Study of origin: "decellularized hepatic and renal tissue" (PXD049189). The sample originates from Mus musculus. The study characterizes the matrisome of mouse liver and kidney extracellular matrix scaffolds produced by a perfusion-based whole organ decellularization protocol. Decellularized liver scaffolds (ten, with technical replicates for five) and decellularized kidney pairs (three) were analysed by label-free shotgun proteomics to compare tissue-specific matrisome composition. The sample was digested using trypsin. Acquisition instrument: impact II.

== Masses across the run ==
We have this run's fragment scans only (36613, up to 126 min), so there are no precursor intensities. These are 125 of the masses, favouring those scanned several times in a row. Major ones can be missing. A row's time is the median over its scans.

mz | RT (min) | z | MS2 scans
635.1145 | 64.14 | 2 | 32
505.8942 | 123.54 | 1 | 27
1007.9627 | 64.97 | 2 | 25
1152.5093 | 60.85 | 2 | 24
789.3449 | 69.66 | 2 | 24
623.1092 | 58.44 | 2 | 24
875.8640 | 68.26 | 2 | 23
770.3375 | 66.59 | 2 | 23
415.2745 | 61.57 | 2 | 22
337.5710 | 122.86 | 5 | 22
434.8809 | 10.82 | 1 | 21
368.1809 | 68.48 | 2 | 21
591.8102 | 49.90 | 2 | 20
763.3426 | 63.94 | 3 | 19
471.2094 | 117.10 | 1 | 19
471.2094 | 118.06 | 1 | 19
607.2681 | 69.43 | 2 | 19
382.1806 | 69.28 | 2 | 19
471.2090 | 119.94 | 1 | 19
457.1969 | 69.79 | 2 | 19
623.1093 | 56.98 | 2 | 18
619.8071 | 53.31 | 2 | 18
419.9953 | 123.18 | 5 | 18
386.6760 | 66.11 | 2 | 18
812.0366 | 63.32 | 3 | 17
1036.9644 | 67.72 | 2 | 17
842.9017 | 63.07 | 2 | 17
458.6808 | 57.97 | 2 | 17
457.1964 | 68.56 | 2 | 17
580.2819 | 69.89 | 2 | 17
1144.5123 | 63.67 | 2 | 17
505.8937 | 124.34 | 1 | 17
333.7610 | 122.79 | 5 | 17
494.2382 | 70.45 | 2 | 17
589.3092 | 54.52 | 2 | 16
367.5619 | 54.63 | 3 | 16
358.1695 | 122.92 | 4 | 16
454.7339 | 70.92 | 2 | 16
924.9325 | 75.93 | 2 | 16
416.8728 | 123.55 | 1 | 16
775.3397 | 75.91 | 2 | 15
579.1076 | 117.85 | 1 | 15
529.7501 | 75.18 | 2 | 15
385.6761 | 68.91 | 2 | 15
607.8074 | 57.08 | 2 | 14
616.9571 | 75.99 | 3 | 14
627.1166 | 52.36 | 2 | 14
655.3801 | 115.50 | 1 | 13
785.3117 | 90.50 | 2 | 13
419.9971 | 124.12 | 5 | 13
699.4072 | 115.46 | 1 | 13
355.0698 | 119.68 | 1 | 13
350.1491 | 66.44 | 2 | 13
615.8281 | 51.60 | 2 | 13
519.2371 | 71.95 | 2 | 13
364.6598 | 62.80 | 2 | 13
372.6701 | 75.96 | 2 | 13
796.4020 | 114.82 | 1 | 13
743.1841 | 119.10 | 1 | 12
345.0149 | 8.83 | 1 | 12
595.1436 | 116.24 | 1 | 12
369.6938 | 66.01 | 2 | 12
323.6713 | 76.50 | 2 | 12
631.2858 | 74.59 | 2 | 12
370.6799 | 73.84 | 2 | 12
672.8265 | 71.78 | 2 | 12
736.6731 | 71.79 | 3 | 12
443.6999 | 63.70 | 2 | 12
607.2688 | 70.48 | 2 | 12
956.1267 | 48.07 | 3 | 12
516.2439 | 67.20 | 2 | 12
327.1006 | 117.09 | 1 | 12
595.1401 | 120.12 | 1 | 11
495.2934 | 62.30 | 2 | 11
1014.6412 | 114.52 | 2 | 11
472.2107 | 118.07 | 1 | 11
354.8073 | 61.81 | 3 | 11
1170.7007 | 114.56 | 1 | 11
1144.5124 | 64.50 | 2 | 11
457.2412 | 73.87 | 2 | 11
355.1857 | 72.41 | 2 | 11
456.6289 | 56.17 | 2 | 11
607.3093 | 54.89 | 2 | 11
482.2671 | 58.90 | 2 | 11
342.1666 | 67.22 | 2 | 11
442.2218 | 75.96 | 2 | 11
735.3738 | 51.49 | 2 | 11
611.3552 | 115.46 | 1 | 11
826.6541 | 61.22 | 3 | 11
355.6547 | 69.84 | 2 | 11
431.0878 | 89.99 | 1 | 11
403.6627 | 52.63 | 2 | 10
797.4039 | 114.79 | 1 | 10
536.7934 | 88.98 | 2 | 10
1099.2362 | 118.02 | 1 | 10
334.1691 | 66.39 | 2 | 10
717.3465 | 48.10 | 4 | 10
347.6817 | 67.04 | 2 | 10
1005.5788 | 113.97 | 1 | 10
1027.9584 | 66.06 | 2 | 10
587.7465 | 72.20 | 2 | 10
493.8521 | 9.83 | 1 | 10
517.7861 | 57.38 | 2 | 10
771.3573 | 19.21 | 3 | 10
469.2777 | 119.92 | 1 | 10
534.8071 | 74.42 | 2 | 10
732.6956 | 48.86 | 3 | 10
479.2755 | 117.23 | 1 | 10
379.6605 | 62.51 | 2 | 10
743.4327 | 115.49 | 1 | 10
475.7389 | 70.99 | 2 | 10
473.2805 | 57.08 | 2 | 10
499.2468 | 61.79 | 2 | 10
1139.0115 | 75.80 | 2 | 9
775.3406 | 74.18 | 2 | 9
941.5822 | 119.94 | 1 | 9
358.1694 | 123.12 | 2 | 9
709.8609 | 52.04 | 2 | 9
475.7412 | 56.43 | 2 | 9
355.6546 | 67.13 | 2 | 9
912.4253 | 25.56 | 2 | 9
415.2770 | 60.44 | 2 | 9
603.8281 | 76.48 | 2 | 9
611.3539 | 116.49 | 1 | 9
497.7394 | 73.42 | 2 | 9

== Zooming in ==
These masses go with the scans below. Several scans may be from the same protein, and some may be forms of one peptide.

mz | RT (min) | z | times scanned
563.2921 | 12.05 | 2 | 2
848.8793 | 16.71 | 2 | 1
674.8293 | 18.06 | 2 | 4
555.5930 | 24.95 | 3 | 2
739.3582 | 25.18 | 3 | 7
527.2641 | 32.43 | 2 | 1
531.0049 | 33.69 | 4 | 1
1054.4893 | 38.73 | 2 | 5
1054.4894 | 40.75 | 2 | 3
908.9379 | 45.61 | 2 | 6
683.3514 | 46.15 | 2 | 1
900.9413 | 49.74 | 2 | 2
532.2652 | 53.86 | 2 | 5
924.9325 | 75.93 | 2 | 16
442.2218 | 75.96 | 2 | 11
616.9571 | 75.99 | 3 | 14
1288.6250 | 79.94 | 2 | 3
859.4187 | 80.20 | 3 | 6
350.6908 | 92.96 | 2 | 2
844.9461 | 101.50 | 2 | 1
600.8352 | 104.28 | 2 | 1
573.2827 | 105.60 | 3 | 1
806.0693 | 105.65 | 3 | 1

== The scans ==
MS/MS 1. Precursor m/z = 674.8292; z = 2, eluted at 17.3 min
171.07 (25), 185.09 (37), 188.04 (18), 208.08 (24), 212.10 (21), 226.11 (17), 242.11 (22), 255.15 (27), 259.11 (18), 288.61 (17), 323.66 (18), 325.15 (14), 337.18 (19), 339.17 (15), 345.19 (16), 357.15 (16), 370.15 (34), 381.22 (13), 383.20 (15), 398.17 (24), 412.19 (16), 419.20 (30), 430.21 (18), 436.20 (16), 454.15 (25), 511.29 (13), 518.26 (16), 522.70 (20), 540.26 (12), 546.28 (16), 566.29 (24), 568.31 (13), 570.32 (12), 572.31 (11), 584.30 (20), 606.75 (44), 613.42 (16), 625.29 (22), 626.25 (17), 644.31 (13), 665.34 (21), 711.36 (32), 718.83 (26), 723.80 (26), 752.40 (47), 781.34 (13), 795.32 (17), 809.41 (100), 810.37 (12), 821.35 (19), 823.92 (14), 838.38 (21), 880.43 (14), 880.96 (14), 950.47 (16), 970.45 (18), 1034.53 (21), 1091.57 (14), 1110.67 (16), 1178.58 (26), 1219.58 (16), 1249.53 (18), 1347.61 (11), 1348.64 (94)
What each peak is:
y5 511.29
y6 +G 568.31
y8 +PS 752.40
y9 +G 809.41
y11 +PQ 1034.53
y12 +G 1091.57
y12++ 546.28
y13 +S 1178.58
b2 +GP[+15.9949] 171.07
b5 +SGP 412.19
b9 781.34
b10 +G 838.38
b10-NH3 821.35
a10 810.37
int. SGP 242.11
int. PSGP 339.17
Assignment: GP[+15.9949]SGPQGPSGPP[+15.9949]GPK - favoured, 65%; else none of these - outside chance, 35%
Source protein: Collagen alpha-1(I) chain (Col1a1, P11087), if the peptide is right

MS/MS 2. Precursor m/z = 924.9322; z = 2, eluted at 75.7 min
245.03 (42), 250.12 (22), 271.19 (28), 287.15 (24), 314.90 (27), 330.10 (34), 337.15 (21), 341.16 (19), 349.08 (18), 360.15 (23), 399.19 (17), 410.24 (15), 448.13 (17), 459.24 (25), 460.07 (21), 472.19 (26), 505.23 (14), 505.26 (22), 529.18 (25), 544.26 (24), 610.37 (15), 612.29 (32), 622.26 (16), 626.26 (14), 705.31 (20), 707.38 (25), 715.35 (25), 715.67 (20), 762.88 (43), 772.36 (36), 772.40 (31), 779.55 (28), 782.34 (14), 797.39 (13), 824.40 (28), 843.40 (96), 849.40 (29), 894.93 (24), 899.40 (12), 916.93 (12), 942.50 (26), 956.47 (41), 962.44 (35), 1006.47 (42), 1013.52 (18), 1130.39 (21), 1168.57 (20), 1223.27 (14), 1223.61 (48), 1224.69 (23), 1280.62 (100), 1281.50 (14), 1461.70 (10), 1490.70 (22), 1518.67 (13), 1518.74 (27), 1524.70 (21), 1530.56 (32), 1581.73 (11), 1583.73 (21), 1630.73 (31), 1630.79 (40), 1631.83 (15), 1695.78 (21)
What each peak is:
y5 505.23
y7 +PP[+15.9949] 715.35
y8 +G 772.36
y9 +A 843.40
y10 +L 956.47
y11 +G 1013.52
y13 +PP[+15.9949] 1223.61
y14 +G 1280.62
y16 +PM[+15.9949] 1524.70
y17 +G 1581.73
b7 626.26
b11 1006.47
y18-CH4SO 1630.79
b3-H2O 250.12
b8-H2O 705.31
Assignment: GPP[+15.9949]GPM[+15.9949]GPP[+15.9949]GLAGPP[+15.9949]GESGR - outside chance, 35%; else GPP[+15.9949]GP[+15.9949]MGPP[+15.9949]GLAGPP[+15.9949]GESGR - outside chance, 25%; else none of these - uncertain, 40%
Source protein: Collagen alpha-1(I) chain (Col1a1, P11087), if the peptide is right

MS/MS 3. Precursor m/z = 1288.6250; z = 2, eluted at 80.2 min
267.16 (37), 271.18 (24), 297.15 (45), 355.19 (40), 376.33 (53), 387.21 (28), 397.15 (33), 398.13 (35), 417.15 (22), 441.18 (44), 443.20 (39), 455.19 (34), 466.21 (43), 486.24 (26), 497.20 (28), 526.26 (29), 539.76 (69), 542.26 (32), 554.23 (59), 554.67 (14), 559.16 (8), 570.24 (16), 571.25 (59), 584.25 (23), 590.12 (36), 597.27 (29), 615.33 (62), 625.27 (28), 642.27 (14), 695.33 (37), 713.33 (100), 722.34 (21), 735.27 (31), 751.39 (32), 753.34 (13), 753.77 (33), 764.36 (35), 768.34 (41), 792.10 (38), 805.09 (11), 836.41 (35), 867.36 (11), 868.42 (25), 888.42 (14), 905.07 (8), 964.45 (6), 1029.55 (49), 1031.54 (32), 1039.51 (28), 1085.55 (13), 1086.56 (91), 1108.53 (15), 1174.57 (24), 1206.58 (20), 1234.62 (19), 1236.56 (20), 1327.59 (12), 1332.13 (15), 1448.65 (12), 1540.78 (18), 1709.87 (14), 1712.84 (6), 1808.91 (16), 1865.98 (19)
What each peak is:
y11 1029.55
y12 +G 1086.56
y19 1709.87
b7 571.25
b8 +A 642.27
b9 +A 713.33
b5-H2O 397.15
b5-NH3 398.13
b6-NH3 497.20
b7-NH3 554.23
b8-NH3 625.27
Assignment: GNDGAVGAAGPP[+15.9949]GPTGPTGPP[+15.9949]GFP[+15.9949]GAVGAK - outside chance, 30%; else none of these - favoured, 70%
Source protein: Collagen alpha-1(I) chain (Col1a1, P11087), if the peptide is right

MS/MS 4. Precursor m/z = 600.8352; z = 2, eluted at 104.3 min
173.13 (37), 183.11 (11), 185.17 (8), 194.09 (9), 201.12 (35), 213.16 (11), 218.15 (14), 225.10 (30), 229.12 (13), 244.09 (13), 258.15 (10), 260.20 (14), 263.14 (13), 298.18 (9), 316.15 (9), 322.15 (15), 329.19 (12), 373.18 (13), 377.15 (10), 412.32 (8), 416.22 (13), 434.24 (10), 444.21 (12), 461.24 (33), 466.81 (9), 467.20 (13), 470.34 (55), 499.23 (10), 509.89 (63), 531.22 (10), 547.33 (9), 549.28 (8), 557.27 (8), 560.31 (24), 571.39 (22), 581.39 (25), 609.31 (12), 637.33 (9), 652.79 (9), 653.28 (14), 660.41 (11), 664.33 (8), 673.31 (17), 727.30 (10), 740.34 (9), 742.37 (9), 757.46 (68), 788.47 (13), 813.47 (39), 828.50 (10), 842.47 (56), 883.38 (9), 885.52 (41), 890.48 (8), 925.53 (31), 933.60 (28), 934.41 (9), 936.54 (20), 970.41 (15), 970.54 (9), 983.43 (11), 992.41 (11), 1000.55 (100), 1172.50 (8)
What each peak is:
y2 +LK 260.20
y4 +PL 470.34
y5 +T 571.39
y6 +W 757.46
y7 +A 828.50
y8 +G 885.52
y9 +D 1000.55
b2 +SL 201.12
b3 +D 316.15
b4 +G 373.18
b5 +A 444.21
b2-H2O 183.11
a2 173.13
a5 416.22
int. DGA 244.09
Assignment: SLDGAWTPLLK - secure, 99%
Source protein: Laminin subunit alpha-5 (Lama5, Q61001)

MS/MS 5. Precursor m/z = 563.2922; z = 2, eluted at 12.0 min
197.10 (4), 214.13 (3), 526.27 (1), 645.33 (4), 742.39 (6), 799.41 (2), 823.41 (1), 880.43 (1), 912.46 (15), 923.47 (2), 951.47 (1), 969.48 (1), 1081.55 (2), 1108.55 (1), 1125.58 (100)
What each peak is:
y7 645.33
y8 +P 742.39
y9 +G 799.41
y10 +P[+15.9949] 912.46
b2 +GR 214.13
b9 823.41
b10 +G 880.43
b11 +A 951.47
y11-NH3++ 526.27
b2-NH3 197.10
a11 923.47
precursor 1125.58
Assignment: GRP[+15.9949]GPP[+15.9949]GTAGAR - favoured, 75%; else none of these - outside chance, 25%
Source protein: Collagen alpha-1(I) chain (Col1a1, P11087), if the peptide is right

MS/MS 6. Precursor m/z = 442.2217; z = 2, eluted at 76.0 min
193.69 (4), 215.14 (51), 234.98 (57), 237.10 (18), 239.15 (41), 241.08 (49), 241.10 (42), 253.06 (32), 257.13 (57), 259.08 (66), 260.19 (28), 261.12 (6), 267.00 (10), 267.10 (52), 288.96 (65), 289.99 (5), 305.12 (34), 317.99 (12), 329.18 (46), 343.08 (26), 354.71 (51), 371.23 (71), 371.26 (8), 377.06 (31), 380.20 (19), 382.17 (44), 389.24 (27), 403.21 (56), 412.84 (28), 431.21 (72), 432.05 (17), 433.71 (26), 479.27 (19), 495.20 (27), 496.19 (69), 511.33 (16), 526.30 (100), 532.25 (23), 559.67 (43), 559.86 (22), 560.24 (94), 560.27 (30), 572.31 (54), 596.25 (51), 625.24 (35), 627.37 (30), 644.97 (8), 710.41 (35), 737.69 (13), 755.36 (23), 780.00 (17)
What each peak is:
y2 +IK 260.19
y3 +E 389.24
y4 +H 526.30
b2 +[-17.0265]-QM[+15.9949] 259.08
b4 +VH 495.20
y3-H2O 371.23
y6-NH3 755.36
precursor-NH3++ 433.71
Assignment: [-17.0265]-QM[+15.9949]VHEIK - probable, 95%
Source protein: Laminin subunit alpha-5 (Lama5, Q61001)

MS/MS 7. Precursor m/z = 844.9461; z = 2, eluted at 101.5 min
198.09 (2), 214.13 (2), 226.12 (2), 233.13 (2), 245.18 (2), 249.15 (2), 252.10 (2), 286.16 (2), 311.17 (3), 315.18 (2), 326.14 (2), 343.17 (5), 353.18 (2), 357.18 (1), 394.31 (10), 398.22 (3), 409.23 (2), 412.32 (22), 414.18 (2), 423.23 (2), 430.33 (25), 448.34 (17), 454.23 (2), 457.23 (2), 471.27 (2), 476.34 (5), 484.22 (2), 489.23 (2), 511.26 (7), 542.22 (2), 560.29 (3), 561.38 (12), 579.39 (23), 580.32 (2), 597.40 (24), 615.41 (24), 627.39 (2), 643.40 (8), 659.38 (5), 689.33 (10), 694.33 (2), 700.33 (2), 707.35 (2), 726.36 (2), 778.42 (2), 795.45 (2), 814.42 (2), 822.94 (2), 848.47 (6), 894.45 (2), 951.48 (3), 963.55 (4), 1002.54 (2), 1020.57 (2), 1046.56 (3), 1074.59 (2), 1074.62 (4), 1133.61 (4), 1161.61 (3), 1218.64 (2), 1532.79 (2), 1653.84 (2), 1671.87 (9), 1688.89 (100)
What each peak is:
y5 471.27
y9 795.45
y11 +PA 963.55
y12 +G 1020.57
y18 1532.79
b2 +RG 214.13
b3 +E 343.17
b8 726.36
b10 +PA 894.45
b11 +G 951.48
b13 +PI 1161.61
b14 +G 1218.64
y3-NH3 286.16
y6-NH3 511.26
y9-NH3 778.42
y13-NH3 1074.59
b5-NH3 484.22
a3 315.18
a13 1133.61
precursor 1688.89
Assignment: RGETGPAGPAGPIGPAGAR - probable, 90%
Source protein: Collagen alpha-1(I) chain (Col1a1, P11087)

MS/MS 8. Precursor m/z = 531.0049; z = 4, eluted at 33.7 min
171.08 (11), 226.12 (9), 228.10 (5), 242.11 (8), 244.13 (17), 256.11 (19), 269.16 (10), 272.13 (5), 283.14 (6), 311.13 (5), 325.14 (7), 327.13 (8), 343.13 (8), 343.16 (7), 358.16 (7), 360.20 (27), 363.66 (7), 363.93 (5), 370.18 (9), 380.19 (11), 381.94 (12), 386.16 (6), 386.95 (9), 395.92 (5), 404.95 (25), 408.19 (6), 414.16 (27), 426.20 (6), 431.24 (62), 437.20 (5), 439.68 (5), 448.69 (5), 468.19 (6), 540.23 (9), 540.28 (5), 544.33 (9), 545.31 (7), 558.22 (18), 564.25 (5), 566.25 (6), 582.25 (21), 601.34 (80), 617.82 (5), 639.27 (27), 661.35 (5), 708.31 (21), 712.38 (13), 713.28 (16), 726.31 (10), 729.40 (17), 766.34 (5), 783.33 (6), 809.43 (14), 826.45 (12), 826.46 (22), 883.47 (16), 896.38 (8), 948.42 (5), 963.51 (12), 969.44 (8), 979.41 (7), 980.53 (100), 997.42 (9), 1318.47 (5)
What each peak is:
y3 +GQR 360.20
y4 +A 431.24
y5 +I 544.33
y6 +G 601.34
y7 +Q 729.40
y8 +P 826.46
y9 +G 883.47
y10 +P 980.53
b5 386.16
b7 +DG 558.22
b9 +PA 726.31
b10 +G 783.33
y7-NH3 712.38
y8-NH3 809.43
y10-NH3 963.51
y13-NH3++ 617.82
b9-H2O 708.31
int. P[+15.9949]G 171.08
int. GPQ 283.14
int. PGPQ 380.19
int. P[+15.9949]GADG 414.16
int. PAGSP[+15.9949] 426.20
Assignment: GSP[+15.9949]GADGPAGSP[+15.9949]GTPGPQGIAGQR - favoured, 65%; else none of these - outside chance, 35%
Source protein: Collagen alpha-1(I) chain (Col1a1, P11087), if the peptide is right

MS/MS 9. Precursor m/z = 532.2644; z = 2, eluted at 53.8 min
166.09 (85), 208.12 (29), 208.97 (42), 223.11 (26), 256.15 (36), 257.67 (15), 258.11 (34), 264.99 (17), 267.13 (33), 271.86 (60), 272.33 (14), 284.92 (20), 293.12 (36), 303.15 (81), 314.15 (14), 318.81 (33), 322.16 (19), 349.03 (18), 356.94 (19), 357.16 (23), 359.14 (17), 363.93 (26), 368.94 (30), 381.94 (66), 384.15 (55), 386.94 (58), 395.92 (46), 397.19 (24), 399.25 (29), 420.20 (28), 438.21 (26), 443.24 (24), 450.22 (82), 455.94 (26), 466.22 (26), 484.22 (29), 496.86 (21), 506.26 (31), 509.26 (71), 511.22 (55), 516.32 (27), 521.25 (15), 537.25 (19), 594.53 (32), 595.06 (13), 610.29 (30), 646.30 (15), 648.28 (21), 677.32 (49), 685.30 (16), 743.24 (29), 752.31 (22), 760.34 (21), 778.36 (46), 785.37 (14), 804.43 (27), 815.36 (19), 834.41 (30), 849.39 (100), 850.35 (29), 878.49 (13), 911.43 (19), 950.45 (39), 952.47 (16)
What each peak is:
y1 +F 166.09
y3 +HF 450.22
y4 +A 521.25
y6 +EQ 778.36
y7 +A 849.39
y8 +T 950.45
y6-H2O 760.34
Assignment: LTAEQAHFF - secure, 99%
Source protein: Laminin subunit alpha-5 (Lama5, Q61001)

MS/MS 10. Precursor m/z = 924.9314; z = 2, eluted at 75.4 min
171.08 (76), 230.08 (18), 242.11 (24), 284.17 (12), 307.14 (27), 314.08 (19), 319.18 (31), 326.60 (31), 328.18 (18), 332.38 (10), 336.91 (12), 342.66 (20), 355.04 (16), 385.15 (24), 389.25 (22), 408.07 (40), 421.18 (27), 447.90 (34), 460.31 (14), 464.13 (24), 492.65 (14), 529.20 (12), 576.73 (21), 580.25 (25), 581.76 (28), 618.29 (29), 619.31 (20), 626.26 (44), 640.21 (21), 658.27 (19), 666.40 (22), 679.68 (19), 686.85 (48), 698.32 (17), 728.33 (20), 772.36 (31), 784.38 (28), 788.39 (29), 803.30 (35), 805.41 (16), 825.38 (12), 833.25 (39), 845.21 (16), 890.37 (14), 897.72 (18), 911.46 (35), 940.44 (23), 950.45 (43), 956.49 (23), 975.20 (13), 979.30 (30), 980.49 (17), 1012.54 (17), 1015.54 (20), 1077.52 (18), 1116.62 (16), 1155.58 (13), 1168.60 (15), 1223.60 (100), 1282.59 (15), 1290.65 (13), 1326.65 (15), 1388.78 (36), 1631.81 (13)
What each peak is:
y3 +SGR 319.18
y6 +P[+15.9949]GE 618.29
y8 +GP 772.36
y10 +LA 956.49
y13 +PP[+15.9949]G 1223.60
b2 +GP[+15.9949] 171.08
b7 626.26
b12 1077.52
y7-NH3 698.32
y9-H2O 825.38
b15-H2O 1326.65
Assignment: GP[+15.9949]P[+15.9949]GPMGPP[+15.9949]GLAGPP[+15.9949]GESGR - outside chance, 15%; else GPP[+15.9949]GPM[+15.9949]GPP[+15.9949]GLAGPP[+15.9949]GESGR - outside chance, 10%; else GP[+15.9949]PGPM[+15.9949]GPP[+15.9949]GLAGPP[+15.9949]GESGR - outside chance, 5%; else none of these - favoured, 70%
Source protein: Collagen alpha-1(I) chain (Col1a1, P11087), if the peptide is right

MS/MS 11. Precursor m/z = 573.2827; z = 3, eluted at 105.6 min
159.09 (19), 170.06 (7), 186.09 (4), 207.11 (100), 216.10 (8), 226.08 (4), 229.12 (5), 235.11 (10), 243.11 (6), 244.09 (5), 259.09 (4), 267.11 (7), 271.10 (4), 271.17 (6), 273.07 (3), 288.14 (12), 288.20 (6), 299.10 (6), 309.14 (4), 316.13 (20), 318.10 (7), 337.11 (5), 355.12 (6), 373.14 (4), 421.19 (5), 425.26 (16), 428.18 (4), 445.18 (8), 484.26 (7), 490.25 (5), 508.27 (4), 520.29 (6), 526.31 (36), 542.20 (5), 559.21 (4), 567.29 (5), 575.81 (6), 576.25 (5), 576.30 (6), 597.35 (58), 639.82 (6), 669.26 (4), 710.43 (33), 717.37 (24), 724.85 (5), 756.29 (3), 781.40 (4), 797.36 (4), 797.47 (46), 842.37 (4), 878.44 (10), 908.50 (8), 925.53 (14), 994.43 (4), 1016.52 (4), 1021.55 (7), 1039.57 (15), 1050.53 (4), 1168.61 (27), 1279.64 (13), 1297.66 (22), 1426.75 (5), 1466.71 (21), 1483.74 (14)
What each peak is:
y2 +IR 288.20
y3 +H 425.26
y4 +T 526.31
y5 +A 597.35
y6 +L 710.43
y7 +S 797.47
y8 +Q 925.53
y9 +N 1039.57
y9++ 520.29
y10 +E 1168.61
y11 +E 1297.66
y12 +W 1483.74
b2 +SF 235.11
b3 +W 421.19
y8-NH3 908.50
y10-H2O++ 575.81
y10-NH3++ 576.30
y11-H2O 1279.64
y12-NH3 1466.71
a2 207.11
int. NQ 243.11
int. EN 244.09
int. EE 259.09
int. WE-CO 288.14
int. WE 316.13
int. WEE 445.18
int. WEEN 559.21
imm W 159.09
Assignment: SFWEENQSLATHIR - secure, 99%
Source protein: Laminin subunit alpha-5 (Lama5, Q61001)

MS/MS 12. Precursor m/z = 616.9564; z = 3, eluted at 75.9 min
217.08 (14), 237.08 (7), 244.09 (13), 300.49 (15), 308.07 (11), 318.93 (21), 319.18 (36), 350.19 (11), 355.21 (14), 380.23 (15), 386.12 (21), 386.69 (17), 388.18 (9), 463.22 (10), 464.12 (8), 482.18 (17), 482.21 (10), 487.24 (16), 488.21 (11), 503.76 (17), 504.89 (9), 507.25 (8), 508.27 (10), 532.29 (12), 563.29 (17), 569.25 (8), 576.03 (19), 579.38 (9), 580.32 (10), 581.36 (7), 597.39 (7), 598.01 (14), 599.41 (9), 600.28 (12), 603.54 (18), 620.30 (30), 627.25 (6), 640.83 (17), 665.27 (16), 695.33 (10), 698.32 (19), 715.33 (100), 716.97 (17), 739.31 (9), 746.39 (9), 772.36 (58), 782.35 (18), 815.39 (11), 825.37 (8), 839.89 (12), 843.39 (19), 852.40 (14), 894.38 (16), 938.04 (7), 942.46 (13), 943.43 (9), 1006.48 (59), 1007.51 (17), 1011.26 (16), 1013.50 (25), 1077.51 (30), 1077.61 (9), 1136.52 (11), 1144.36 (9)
What each peak is:
y7 715.33
y8 +G 772.36
y8++ 386.69
y9 +A 843.39
y11 +GL 1013.50
y11++ 507.25
y14++ +GPP[+15.9949] 640.83
y18++ 839.89
b6 569.25
b11 1006.48
b12 +A 1077.51
y5-NH3 488.21
y6-H2O 600.28
y7-NH3 698.32
Assignment: GP[+15.9949]P[+15.9949]GPMGPP[+15.9949]GLAGPP[+15.9949]GESGR - outside chance, 10%; else GPP[+15.9949]GPMGP[+15.9949]P[+15.9949]GLAGPP[+15.9949]GESGR - outside chance, 5%; else GPP[+15.9949]GP[+15.9949]MGPP[+15.9949]GLAGPP[+15.9949]GESGR - outside chance, 5%; else GPP[+15.9949]GPM[+15.9949]GPP[+15.9949]GLAGPP[+15.9949]GESGR - outside chance, 5%; else none of these - favoured, 75%
Source protein: Collagen alpha-1(I) chain (Col1a1, P11087), if the peptide is right

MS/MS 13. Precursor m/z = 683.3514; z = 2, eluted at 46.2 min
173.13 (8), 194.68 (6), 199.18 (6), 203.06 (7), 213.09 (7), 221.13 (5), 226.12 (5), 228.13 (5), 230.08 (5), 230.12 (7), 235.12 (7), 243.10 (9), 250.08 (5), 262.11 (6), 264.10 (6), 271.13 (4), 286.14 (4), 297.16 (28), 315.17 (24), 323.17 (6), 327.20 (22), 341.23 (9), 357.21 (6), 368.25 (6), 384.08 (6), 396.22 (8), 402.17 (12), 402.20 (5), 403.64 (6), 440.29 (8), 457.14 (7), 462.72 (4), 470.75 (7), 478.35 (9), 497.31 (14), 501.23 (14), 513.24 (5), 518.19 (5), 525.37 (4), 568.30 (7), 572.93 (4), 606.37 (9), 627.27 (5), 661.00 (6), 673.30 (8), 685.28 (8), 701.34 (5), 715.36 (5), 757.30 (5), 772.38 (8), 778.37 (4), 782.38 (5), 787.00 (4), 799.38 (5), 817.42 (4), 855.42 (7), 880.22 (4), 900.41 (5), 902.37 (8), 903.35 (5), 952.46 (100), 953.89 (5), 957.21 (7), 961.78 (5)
What each peak is:
y7 701.34
y9 +GP 855.42
y10 +P 952.46
b3 +AGV 228.13
b4 +S 315.17
b7 +VPG 568.30
b4-H2O 297.16
b5-H2O 396.22
Assignment: AGVSVPGPMGPSGPR - probable, 90%
Source protein: Collagen alpha-1(I) chain (Col1a1, P11087)

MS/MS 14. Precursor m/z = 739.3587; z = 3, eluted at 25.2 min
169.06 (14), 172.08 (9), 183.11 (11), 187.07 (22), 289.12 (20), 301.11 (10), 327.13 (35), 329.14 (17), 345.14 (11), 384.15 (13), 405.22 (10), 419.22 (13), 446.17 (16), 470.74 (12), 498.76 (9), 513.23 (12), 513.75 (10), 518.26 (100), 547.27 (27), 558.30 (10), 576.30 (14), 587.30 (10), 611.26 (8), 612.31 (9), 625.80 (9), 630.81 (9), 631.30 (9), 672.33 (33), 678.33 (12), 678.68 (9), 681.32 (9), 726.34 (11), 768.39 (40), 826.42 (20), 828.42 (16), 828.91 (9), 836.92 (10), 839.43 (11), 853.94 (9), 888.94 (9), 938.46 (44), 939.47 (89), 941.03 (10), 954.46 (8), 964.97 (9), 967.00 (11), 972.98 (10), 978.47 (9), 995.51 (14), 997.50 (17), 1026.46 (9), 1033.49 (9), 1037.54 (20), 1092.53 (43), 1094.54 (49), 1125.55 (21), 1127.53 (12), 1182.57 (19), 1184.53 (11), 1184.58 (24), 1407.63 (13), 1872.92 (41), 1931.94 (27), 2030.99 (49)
What each peak is:
y6 558.30
y8 +PP[+15.9949] 768.39
y10 +P[+15.9949]G 938.46
y11++ +P 518.26
y12 +G 1092.53
y21++ 964.97
b2 +GE 187.07
b4 +TG 345.14
b6 +PA 513.23
b8 +GR 726.34
y13-H2O++ 587.30
b2-H2O 169.06
b4-H2O 327.13
b14-H2O++ 630.81
b14-NH3++ 631.30
b23-H2O++ 1026.46
Assignment: GETGPAGRP[+15.9949]GEVGPP[+15.9949]GPP[+15.9949]GPAGEK - outside chance, 35%; else none of these - favoured, 65%
Source protein: Collagen alpha-1(I) chain (Col1a1, P11087), if the peptide is right

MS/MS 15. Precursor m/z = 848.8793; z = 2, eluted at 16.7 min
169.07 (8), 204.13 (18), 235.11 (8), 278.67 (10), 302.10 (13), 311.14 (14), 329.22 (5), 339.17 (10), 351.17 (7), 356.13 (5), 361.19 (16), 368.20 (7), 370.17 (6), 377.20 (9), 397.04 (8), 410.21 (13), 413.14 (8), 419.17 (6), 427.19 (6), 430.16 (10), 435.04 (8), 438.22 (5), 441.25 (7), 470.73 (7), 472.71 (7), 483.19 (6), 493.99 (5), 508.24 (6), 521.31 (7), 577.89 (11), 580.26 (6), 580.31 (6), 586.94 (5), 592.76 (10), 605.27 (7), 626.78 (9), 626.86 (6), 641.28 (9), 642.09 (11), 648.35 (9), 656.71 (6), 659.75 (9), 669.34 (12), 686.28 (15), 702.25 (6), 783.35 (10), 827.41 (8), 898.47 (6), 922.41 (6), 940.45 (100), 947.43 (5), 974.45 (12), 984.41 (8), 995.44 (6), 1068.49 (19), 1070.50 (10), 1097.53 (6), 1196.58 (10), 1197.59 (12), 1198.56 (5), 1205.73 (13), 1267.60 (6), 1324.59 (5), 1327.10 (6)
What each peak is:
y3 +GER 361.19
y9 827.41
y10 +P[+15.9949] 940.45
y10++ 470.73
y12 +GA 1068.49
y13 +Q 1196.58
y14 +A 1267.60
b3 +DGE 302.10
b5 +AG 430.16
b8 +AQG 686.28
b6-H2O 483.19
int. AP[+15.9949]GP 339.17
int. QGAP[+15.9949] 370.17
int. PAGP[+15.9949]A 410.21
y13 iso1 1197.59
Assignment: DGEAGAQGAP[+15.9949]GPAGP[+15.9949]AGER - outside chance, 20%; else DGEAGAQGAP[+15.9949]GP[+15.9949]AGPAGER - outside chance, 20%; else none of these - uncertain, 60%
Source protein: Collagen alpha-1(I) chain (Col1a1, P11087), if the peptide is right

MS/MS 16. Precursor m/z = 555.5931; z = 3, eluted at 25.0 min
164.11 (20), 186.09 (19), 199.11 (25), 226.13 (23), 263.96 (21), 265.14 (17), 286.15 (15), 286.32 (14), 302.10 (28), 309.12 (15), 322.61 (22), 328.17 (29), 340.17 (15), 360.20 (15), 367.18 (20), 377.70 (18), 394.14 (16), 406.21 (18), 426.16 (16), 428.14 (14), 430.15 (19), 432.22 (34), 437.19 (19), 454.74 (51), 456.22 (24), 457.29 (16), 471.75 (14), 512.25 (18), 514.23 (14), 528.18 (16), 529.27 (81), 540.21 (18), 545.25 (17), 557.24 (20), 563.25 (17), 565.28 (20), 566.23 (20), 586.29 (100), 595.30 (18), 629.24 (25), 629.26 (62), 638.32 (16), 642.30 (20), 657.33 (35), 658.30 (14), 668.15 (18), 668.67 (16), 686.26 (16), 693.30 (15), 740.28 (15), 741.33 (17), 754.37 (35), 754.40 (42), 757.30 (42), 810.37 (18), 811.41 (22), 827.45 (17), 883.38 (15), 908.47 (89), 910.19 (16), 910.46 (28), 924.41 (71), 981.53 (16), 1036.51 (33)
What each peak is:
y4 432.22
y5 +P 529.27
y5++ 265.14
y6 +G 586.29
y7 +A 657.33
y8 +P 754.40
y9 +G 811.41
y9++ 406.21
y10 +P 908.47
y10++ 454.74
y12 +GA 1036.51
b3 +DGE 302.10
b5 +AG 430.15
b7 +AQ 629.26
b8 +G 686.26
b9 +A 757.30
y2-H2O 286.15
y5-NH3 512.25
b9-NH3 740.28
int. QG 186.09
Assignment: DGEAGAQGAPGPAGPAGER - secure, 99%
Source protein: Collagen alpha-1(I) chain (Col1a1, P11087)

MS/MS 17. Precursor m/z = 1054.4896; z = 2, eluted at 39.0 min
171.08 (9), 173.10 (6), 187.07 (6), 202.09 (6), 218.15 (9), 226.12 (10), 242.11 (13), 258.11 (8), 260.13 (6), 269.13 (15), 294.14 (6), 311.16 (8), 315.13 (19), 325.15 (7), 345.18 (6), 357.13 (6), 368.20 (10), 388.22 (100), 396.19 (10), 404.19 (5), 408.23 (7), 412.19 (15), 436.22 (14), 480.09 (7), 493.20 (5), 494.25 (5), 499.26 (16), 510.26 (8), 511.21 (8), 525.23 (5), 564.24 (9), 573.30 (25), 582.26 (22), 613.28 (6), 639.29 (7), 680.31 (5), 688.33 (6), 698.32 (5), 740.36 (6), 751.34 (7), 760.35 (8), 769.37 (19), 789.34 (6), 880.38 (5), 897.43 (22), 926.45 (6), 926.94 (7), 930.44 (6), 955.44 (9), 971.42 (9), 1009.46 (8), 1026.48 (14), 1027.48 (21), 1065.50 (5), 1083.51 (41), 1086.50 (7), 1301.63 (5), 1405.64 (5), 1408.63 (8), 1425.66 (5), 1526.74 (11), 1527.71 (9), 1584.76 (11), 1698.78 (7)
What each peak is:
y2 +AK 218.15
y4 +P[+15.9949]G 388.22
y6 +GQ 573.30
y7 +D 688.33
y11 1026.48
y12 +G 1083.51
y14 +FA 1301.63
y17 +PAG 1526.74
y20++ +PP[+15.9949]G 897.43
b3 +GEA 258.11
b4 +G 315.13
b5 +P 412.19
b6 +P[+15.9949] 525.23
b7 +G 582.26
y5-NH3 499.26
y11-NH3 1009.46
y12-H2O 1065.50
b7-H2O 564.24
b10-H2O 789.34
int. P[+15.9949]G 171.08
int. AGP 226.12
int. QP[+15.9949] 242.11
int. GPP[+15.9949]G 325.15
int. P[+15.9949]GPAG 396.19
Assignment: GEAGPP[+15.9949]GPAGFAGPP[+15.9949]GADGQP[+15.9949]GAK - outside chance, 35%; else none of these - favoured, 65%
Source protein: Collagen alpha-1(I) chain (Col1a1, P11087), if the peptide is right

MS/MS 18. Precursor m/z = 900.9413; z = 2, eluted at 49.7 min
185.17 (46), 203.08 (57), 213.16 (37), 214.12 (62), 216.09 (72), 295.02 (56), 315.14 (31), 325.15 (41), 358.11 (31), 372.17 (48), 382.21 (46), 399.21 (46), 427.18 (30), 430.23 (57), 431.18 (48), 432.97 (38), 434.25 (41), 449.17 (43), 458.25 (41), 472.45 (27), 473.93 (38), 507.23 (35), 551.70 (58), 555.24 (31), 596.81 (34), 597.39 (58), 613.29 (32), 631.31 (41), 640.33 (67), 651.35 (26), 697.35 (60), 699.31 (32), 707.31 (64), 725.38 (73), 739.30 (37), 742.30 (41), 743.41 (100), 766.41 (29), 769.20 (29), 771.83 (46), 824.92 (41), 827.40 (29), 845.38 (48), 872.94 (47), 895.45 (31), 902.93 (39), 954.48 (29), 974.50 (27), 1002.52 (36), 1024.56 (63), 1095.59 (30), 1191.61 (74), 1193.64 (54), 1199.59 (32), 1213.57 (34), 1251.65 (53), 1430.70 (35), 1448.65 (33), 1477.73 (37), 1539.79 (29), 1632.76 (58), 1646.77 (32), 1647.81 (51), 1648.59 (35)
What each peak is:
y9 827.40
y13 1191.61
y18 1646.77
b4 325.15
b8 707.31
b14 1199.59
Assignment: GPP[+15.9949]GPMGPPGLAGPPGESGR - outside chance, 35%; else none of these - favoured, 65%
Source protein: Collagen alpha-1(I) chain (Col1a1, P11087), if the peptide is right

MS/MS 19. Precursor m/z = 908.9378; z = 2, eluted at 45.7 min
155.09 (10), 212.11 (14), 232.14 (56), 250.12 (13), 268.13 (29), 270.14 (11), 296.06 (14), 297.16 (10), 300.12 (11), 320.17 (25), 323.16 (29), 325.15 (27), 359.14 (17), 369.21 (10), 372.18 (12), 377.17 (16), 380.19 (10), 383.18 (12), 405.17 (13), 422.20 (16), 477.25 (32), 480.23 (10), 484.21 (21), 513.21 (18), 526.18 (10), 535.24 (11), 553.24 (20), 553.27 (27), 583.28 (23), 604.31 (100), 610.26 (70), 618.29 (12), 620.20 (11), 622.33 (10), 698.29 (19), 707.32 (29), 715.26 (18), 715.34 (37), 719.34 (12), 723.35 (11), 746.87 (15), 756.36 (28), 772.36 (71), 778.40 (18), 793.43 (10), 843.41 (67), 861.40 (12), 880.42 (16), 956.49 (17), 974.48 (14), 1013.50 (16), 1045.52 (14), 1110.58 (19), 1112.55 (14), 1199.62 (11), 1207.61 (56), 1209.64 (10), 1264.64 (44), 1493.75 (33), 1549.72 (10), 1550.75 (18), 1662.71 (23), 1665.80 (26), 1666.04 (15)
What each peak is:
y2 +GR 232.14
y6 618.29
y7 +P 715.34
y8 +G 772.36
y9 +A 843.41
y10 +L 956.49
y11 +G 1013.50
y13 +PP 1207.61
y13++ 604.31
y14 +G 1264.64
y16++ +PM 746.87
y17 +G 1549.72
y19++ +PP[+15.9949] 880.42
b3 +GPP[+15.9949] 268.13
b4 +G 325.15
b5 +P 422.20
b6 +M 553.24
b7 +G 610.26
b8 +P 707.32
b10 +PG 861.40
b11 +L 974.48
b12 +A 1045.52
b3-H2O 250.12
b6-H2O 535.24
a4 297.16
int. P[+15.9949]GE 300.12
int. PMGP 383.18
int. PMGPP 480.23
int. PP[+15.9949]GES 484.21
Assignment: GPP[+15.9949]GPMGPPGLAGPP[+15.9949]GESGR - favoured, 75%; else none of these - outside chance, 25%
Source protein: Collagen alpha-1(I) chain (Col1a1, P11087), if the peptide is right

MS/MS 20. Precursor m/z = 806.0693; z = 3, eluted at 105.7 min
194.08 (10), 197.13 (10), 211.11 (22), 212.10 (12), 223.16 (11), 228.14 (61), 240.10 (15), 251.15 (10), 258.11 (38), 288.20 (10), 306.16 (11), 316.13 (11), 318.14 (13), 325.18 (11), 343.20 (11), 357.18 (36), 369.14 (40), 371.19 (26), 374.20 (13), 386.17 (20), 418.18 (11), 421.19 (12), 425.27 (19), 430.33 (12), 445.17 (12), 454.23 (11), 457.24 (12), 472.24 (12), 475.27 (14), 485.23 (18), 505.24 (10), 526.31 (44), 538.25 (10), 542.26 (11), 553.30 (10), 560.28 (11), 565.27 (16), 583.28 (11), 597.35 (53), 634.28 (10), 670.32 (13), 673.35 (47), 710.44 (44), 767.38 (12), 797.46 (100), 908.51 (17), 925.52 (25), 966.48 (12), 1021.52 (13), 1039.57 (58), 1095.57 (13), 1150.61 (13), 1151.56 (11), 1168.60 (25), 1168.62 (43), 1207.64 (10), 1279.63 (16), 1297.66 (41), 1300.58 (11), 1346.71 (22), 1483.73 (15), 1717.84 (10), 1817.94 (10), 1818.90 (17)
Relative to scan 11, this peptide measures about 698.36 Da heavier. Recurring here: that scan's y5, y6, y7, y8, y9, y10, y11 and y12.
What each peak is:
y2 +IR 288.20
y3 +H 425.27
y4 +T 526.31
y5 +A 597.35
y6 +L 710.44
y7 +S 797.46
y8 +Q 925.52
y9 +N 1039.57
y10 +E 1168.60
y11 +E 1297.66
y12 +W 1483.73
y14 +SF 1717.84
y15 +T 1818.90
y16++ +L 966.48
b2 +VQ 228.14
b3 +E 357.18
b4 +Q 485.23
y8-NH3 908.51
y10-H2O 1150.61
y10-NH3 1151.56
y11-H2O 1279.63
y17-H2O++ 1021.52
b2-NH3 211.11
a4 457.24
int. HI-CO 223.16
int. QE-H2O 240.10
int. HI 251.15
int. QE 258.11
int. QLT 343.20
int. QEQ 386.17
int. SFW 421.19
int. WEE 445.17
int. EQLT 472.24
Assignment: VQEQLTSFWEENQSLATHIR - secure, 99%
Source protein: Laminin subunit alpha-5 (Lama5, Q61001)

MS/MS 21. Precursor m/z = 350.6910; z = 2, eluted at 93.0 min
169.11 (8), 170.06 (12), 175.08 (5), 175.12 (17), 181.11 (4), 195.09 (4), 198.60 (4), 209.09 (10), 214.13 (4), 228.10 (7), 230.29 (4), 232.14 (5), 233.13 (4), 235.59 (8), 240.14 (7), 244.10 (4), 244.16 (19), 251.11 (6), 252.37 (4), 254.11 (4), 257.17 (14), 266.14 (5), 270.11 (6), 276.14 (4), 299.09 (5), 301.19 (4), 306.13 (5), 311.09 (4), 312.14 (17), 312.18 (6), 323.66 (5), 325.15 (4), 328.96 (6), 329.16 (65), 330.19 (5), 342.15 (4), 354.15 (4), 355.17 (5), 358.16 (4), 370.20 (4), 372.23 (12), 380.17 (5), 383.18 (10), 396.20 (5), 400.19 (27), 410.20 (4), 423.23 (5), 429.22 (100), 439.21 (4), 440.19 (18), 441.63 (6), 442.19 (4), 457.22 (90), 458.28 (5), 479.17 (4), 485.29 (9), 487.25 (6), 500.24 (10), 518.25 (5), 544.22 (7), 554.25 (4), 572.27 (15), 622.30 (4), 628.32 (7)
What each peak is:
y2 +PK 244.16
y3 +G 301.19
y4 +A 372.23
y5 +D 487.25
b2 +RG 214.13
b3 +D 329.16
b4 +A 400.19
b5 +G 457.22
b5-H2O 439.21
b5-NH3 440.19
a5 429.22
Assignment: RGDAGPK - favoured, 70%; else none of these - outside chance, 30%
Source protein: Collagen alpha-1(I) chain (Col1a1, P11087), if the peptide is right

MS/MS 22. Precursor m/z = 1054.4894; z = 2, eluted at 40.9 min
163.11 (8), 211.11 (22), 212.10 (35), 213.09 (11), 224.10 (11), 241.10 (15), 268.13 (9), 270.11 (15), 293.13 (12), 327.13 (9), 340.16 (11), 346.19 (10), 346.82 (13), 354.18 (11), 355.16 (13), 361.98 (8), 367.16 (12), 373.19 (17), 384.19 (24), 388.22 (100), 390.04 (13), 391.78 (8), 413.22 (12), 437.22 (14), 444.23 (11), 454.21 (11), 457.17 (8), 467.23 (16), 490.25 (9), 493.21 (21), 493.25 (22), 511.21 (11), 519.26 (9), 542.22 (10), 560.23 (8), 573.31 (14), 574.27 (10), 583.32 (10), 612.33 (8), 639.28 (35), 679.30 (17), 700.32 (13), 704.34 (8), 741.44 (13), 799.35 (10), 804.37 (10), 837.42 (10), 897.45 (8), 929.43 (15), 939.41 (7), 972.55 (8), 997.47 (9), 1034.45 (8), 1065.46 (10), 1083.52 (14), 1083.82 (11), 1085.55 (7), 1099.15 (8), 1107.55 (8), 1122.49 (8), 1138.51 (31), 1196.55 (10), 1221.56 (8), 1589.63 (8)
What each peak is:
y4 388.22
y6 +GQ 573.31
y10 929.43
y12 +GP 1083.52
y20++ 897.45
b8 679.30
y9-NH3 799.35
Assignment: GEAGPP[+15.9949]GPAGFAGPP[+15.9949]GADGQP[+15.9949]GAK - outside chance, 35%; else none of these - favoured, 65%
Source protein: Collagen alpha-1(I) chain (Col1a1, P11087), if the peptide is right

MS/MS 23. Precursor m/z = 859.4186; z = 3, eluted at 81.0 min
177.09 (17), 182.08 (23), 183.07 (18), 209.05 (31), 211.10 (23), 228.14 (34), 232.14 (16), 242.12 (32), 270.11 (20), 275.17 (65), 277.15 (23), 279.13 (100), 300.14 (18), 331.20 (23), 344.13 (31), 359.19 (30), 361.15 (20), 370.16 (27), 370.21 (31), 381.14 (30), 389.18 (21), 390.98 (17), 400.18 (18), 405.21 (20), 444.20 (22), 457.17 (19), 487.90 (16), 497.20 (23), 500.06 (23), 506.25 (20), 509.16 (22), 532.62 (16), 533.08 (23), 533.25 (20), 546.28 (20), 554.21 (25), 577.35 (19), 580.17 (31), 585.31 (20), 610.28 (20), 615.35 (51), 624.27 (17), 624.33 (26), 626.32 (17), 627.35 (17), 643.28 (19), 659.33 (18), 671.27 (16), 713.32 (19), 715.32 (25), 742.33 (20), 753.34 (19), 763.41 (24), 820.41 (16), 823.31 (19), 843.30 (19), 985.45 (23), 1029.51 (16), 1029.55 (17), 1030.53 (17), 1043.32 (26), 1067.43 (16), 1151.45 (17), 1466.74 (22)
What each peak is:
y3 +GAK 275.17
y7 615.35
y11 1029.55
b4 344.13
b9 713.32
y13-H2O++ 585.31
b6-NH3 497.20
b7-NH3 554.21
b8-H2O 624.27
b10-NH3 753.34
Assignment: GNDGAVGAAGPP[+15.9949]GPTGPTGPP[+15.9949]GFP[+15.9949]GAVGAK - outside chance, 30%; else none of these - favoured, 70%
Source protein: Collagen alpha-1(I) chain (Col1a1, P11087), if the peptide is right

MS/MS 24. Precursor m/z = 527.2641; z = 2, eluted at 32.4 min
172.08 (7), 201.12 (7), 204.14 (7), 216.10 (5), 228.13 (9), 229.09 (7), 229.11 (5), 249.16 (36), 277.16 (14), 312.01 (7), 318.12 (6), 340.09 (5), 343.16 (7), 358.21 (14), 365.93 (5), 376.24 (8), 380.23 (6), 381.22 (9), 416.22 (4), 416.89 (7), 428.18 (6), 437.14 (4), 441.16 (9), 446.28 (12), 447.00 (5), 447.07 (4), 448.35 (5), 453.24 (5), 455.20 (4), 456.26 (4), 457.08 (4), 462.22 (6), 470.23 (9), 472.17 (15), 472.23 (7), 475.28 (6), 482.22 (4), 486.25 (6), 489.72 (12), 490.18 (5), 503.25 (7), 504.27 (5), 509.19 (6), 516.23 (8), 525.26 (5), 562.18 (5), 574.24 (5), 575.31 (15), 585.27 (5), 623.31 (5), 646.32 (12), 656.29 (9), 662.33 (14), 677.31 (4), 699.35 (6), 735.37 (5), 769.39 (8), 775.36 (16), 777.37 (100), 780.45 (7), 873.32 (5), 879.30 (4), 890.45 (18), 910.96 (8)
What each peak is:
y4 446.28
y5 +E 575.31
y7 +DS 777.37
y8 +L 890.45
b2 +YL 277.16
y3-NH3 358.21
a2 249.16
Assignment: YLDSEASIR - probable, 95%
Source protein: Laminin subunit alpha-5 (Lama5, Q61001)

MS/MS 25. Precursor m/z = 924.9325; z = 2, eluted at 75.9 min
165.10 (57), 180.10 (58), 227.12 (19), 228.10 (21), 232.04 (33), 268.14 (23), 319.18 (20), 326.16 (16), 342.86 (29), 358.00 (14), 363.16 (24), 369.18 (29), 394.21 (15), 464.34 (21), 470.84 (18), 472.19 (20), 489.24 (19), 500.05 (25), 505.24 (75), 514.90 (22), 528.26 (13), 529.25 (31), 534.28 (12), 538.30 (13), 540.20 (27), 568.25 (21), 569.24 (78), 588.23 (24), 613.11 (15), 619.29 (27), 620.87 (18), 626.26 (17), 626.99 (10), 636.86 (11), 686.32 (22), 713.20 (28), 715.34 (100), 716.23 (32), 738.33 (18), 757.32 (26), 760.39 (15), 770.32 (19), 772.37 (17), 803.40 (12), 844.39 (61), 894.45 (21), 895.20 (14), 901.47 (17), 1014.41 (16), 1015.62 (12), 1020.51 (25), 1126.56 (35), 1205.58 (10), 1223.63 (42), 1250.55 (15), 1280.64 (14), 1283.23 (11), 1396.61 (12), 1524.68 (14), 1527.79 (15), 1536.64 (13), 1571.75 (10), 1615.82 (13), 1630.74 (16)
What each peak is:
y3 +SGR 319.18
y5 +GE 505.24
y7 +PP[+15.9949] 715.34
y12 1126.56
y13 +P 1223.63
y14 +G 1280.64
y16 +PM[+15.9949] 1524.68
b6 569.24
b7 +G 626.26
y13-H2O 1205.58
int. P[+15.9949]GPM[+15.9949]G 472.19
Assignment: GPP[+15.9949]GPM[+15.9949]GPP[+15.9949]GLAGPP[+15.9949]GESGR - outside chance, 25%; else GPP[+15.9949]GP[+15.9949]MGPP[+15.9949]GLAGPP[+15.9949]GESGR - outside chance, 5%; else GP[+15.9949]P[+15.9949]GPMGPP[+15.9949]GLAGPP[+15.9949]GESGR - outside chance, 5%; else none of these - favoured, 65%
Source protein: Collagen alpha-1(I) chain (Col1a1, P11087), if the peptide is right

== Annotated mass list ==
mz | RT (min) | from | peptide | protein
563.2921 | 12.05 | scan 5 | GRP[+15.9949]GPP[+15.9949]GTAGAR (uncertain) | Col1a1, if the peptide is right
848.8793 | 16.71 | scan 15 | DGEAGAQGAP[+15.9949]GPAGP[+15.9949]AGER (only a guess) | Col1a1, if the peptide is right
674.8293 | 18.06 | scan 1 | GP[+15.9949]SGPQGPSGPP[+15.9949]GPK (uncertain) | Col1a1, if the peptide is right
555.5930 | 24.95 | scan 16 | DGEAGAQGAPGPAGPAGER | Col1a1
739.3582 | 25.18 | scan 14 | GETGPAGRP[+15.9949]GEVGPP[+15.9949]GPP[+15.9949]GPAGEK (only a guess) | Col1a1, if the peptide is right
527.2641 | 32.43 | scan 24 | YLDSEASIR | Lama5
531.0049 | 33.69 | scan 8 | GSP[+15.9949]GADGPAGSP[+15.9949]GTPGPQGIAGQR (uncertain) | Col1a1, if the peptide is right
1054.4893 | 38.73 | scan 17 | GEAGPP[+15.9949]GPAGFAGPP[+15.9949]GADGQP[+15.9949]GAK (only a guess) | Col1a1, if the peptide is right
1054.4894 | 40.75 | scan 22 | GEAGPP[+15.9949]GPAGFAGPP[+15.9949]GADGQP[+15.9949]GAK (only a guess) | Col1a1, if the peptide is right
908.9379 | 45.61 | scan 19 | GPP[+15.9949]GPMGPPGLAGPP[+15.9949]GESGR (uncertain) | Col1a1, if the peptide is right
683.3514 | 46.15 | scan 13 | AGVSVPGPMGPSGPR | Col1a1
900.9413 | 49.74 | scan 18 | GPP[+15.9949]GPMGPPGLAGPPGESGR (only a guess) | Col1a1, if the peptide is right
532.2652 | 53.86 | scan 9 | LTAEQAHFF | Lama5
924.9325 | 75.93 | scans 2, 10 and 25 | GPP[+15.9949]GPM[+15.9949]GPP[+15.9949]GLAGPP[+15.9949]GESGR (only a guess) | Col1a1, if the peptide is right
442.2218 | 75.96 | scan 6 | [-17.0265]-QM[+15.9949]VHEIK | Lama5
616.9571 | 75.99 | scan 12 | GP[+15.9949]P[+15.9949]GPMGPP[+15.9949]GLAGPP[+15.9949]GESGR (only a guess) | Col1a1, if the peptide is right
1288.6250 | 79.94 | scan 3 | GNDGAVGAAGPP[+15.9949]GPTGPTGPP[+15.9949]GFP[+15.9949]GAVGAK (only a guess) | Col1a1, if the peptide is right
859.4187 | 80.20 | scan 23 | GNDGAVGAAGPP[+15.9949]GPTGPTGPP[+15.9949]GFP[+15.9949]GAVGAK (only a guess) | Col1a1, if the peptide is right
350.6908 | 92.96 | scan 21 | RGDAGPK (uncertain) | Col1a1, if the peptide is right
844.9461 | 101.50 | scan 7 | RGETGPAGPAGPIGPAGAR | Col1a1
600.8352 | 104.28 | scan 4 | SLDGAWTPLLK | Lama5
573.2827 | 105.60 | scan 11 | SFWEENQSLATHIR | Lama5
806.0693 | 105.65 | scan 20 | VQEQLTSFWEENQSLATHIR | Lama5

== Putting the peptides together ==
- Scans 4, 6, 9, 11, 20 and 24: 6 peptides of Laminin subunit alpha-5 (Lama5, Q61001). These scans cover residues 1171-1188, 2354-2373, 2462-2472 and 2853-2859 of its 3718 residues.
- Scans 7, 13 and 16: 3 peptides of Collagen alpha-1(I) chain (Col1a1, P11087). These scans cover residues 162-176, 602-620 and 1055-1073 of its 1453 residues. Scans 1, 2, 3, 5, 8, 10, 12, 14, 15, 17, 18, 19, 21, 22, 23 and 25 may belong here too.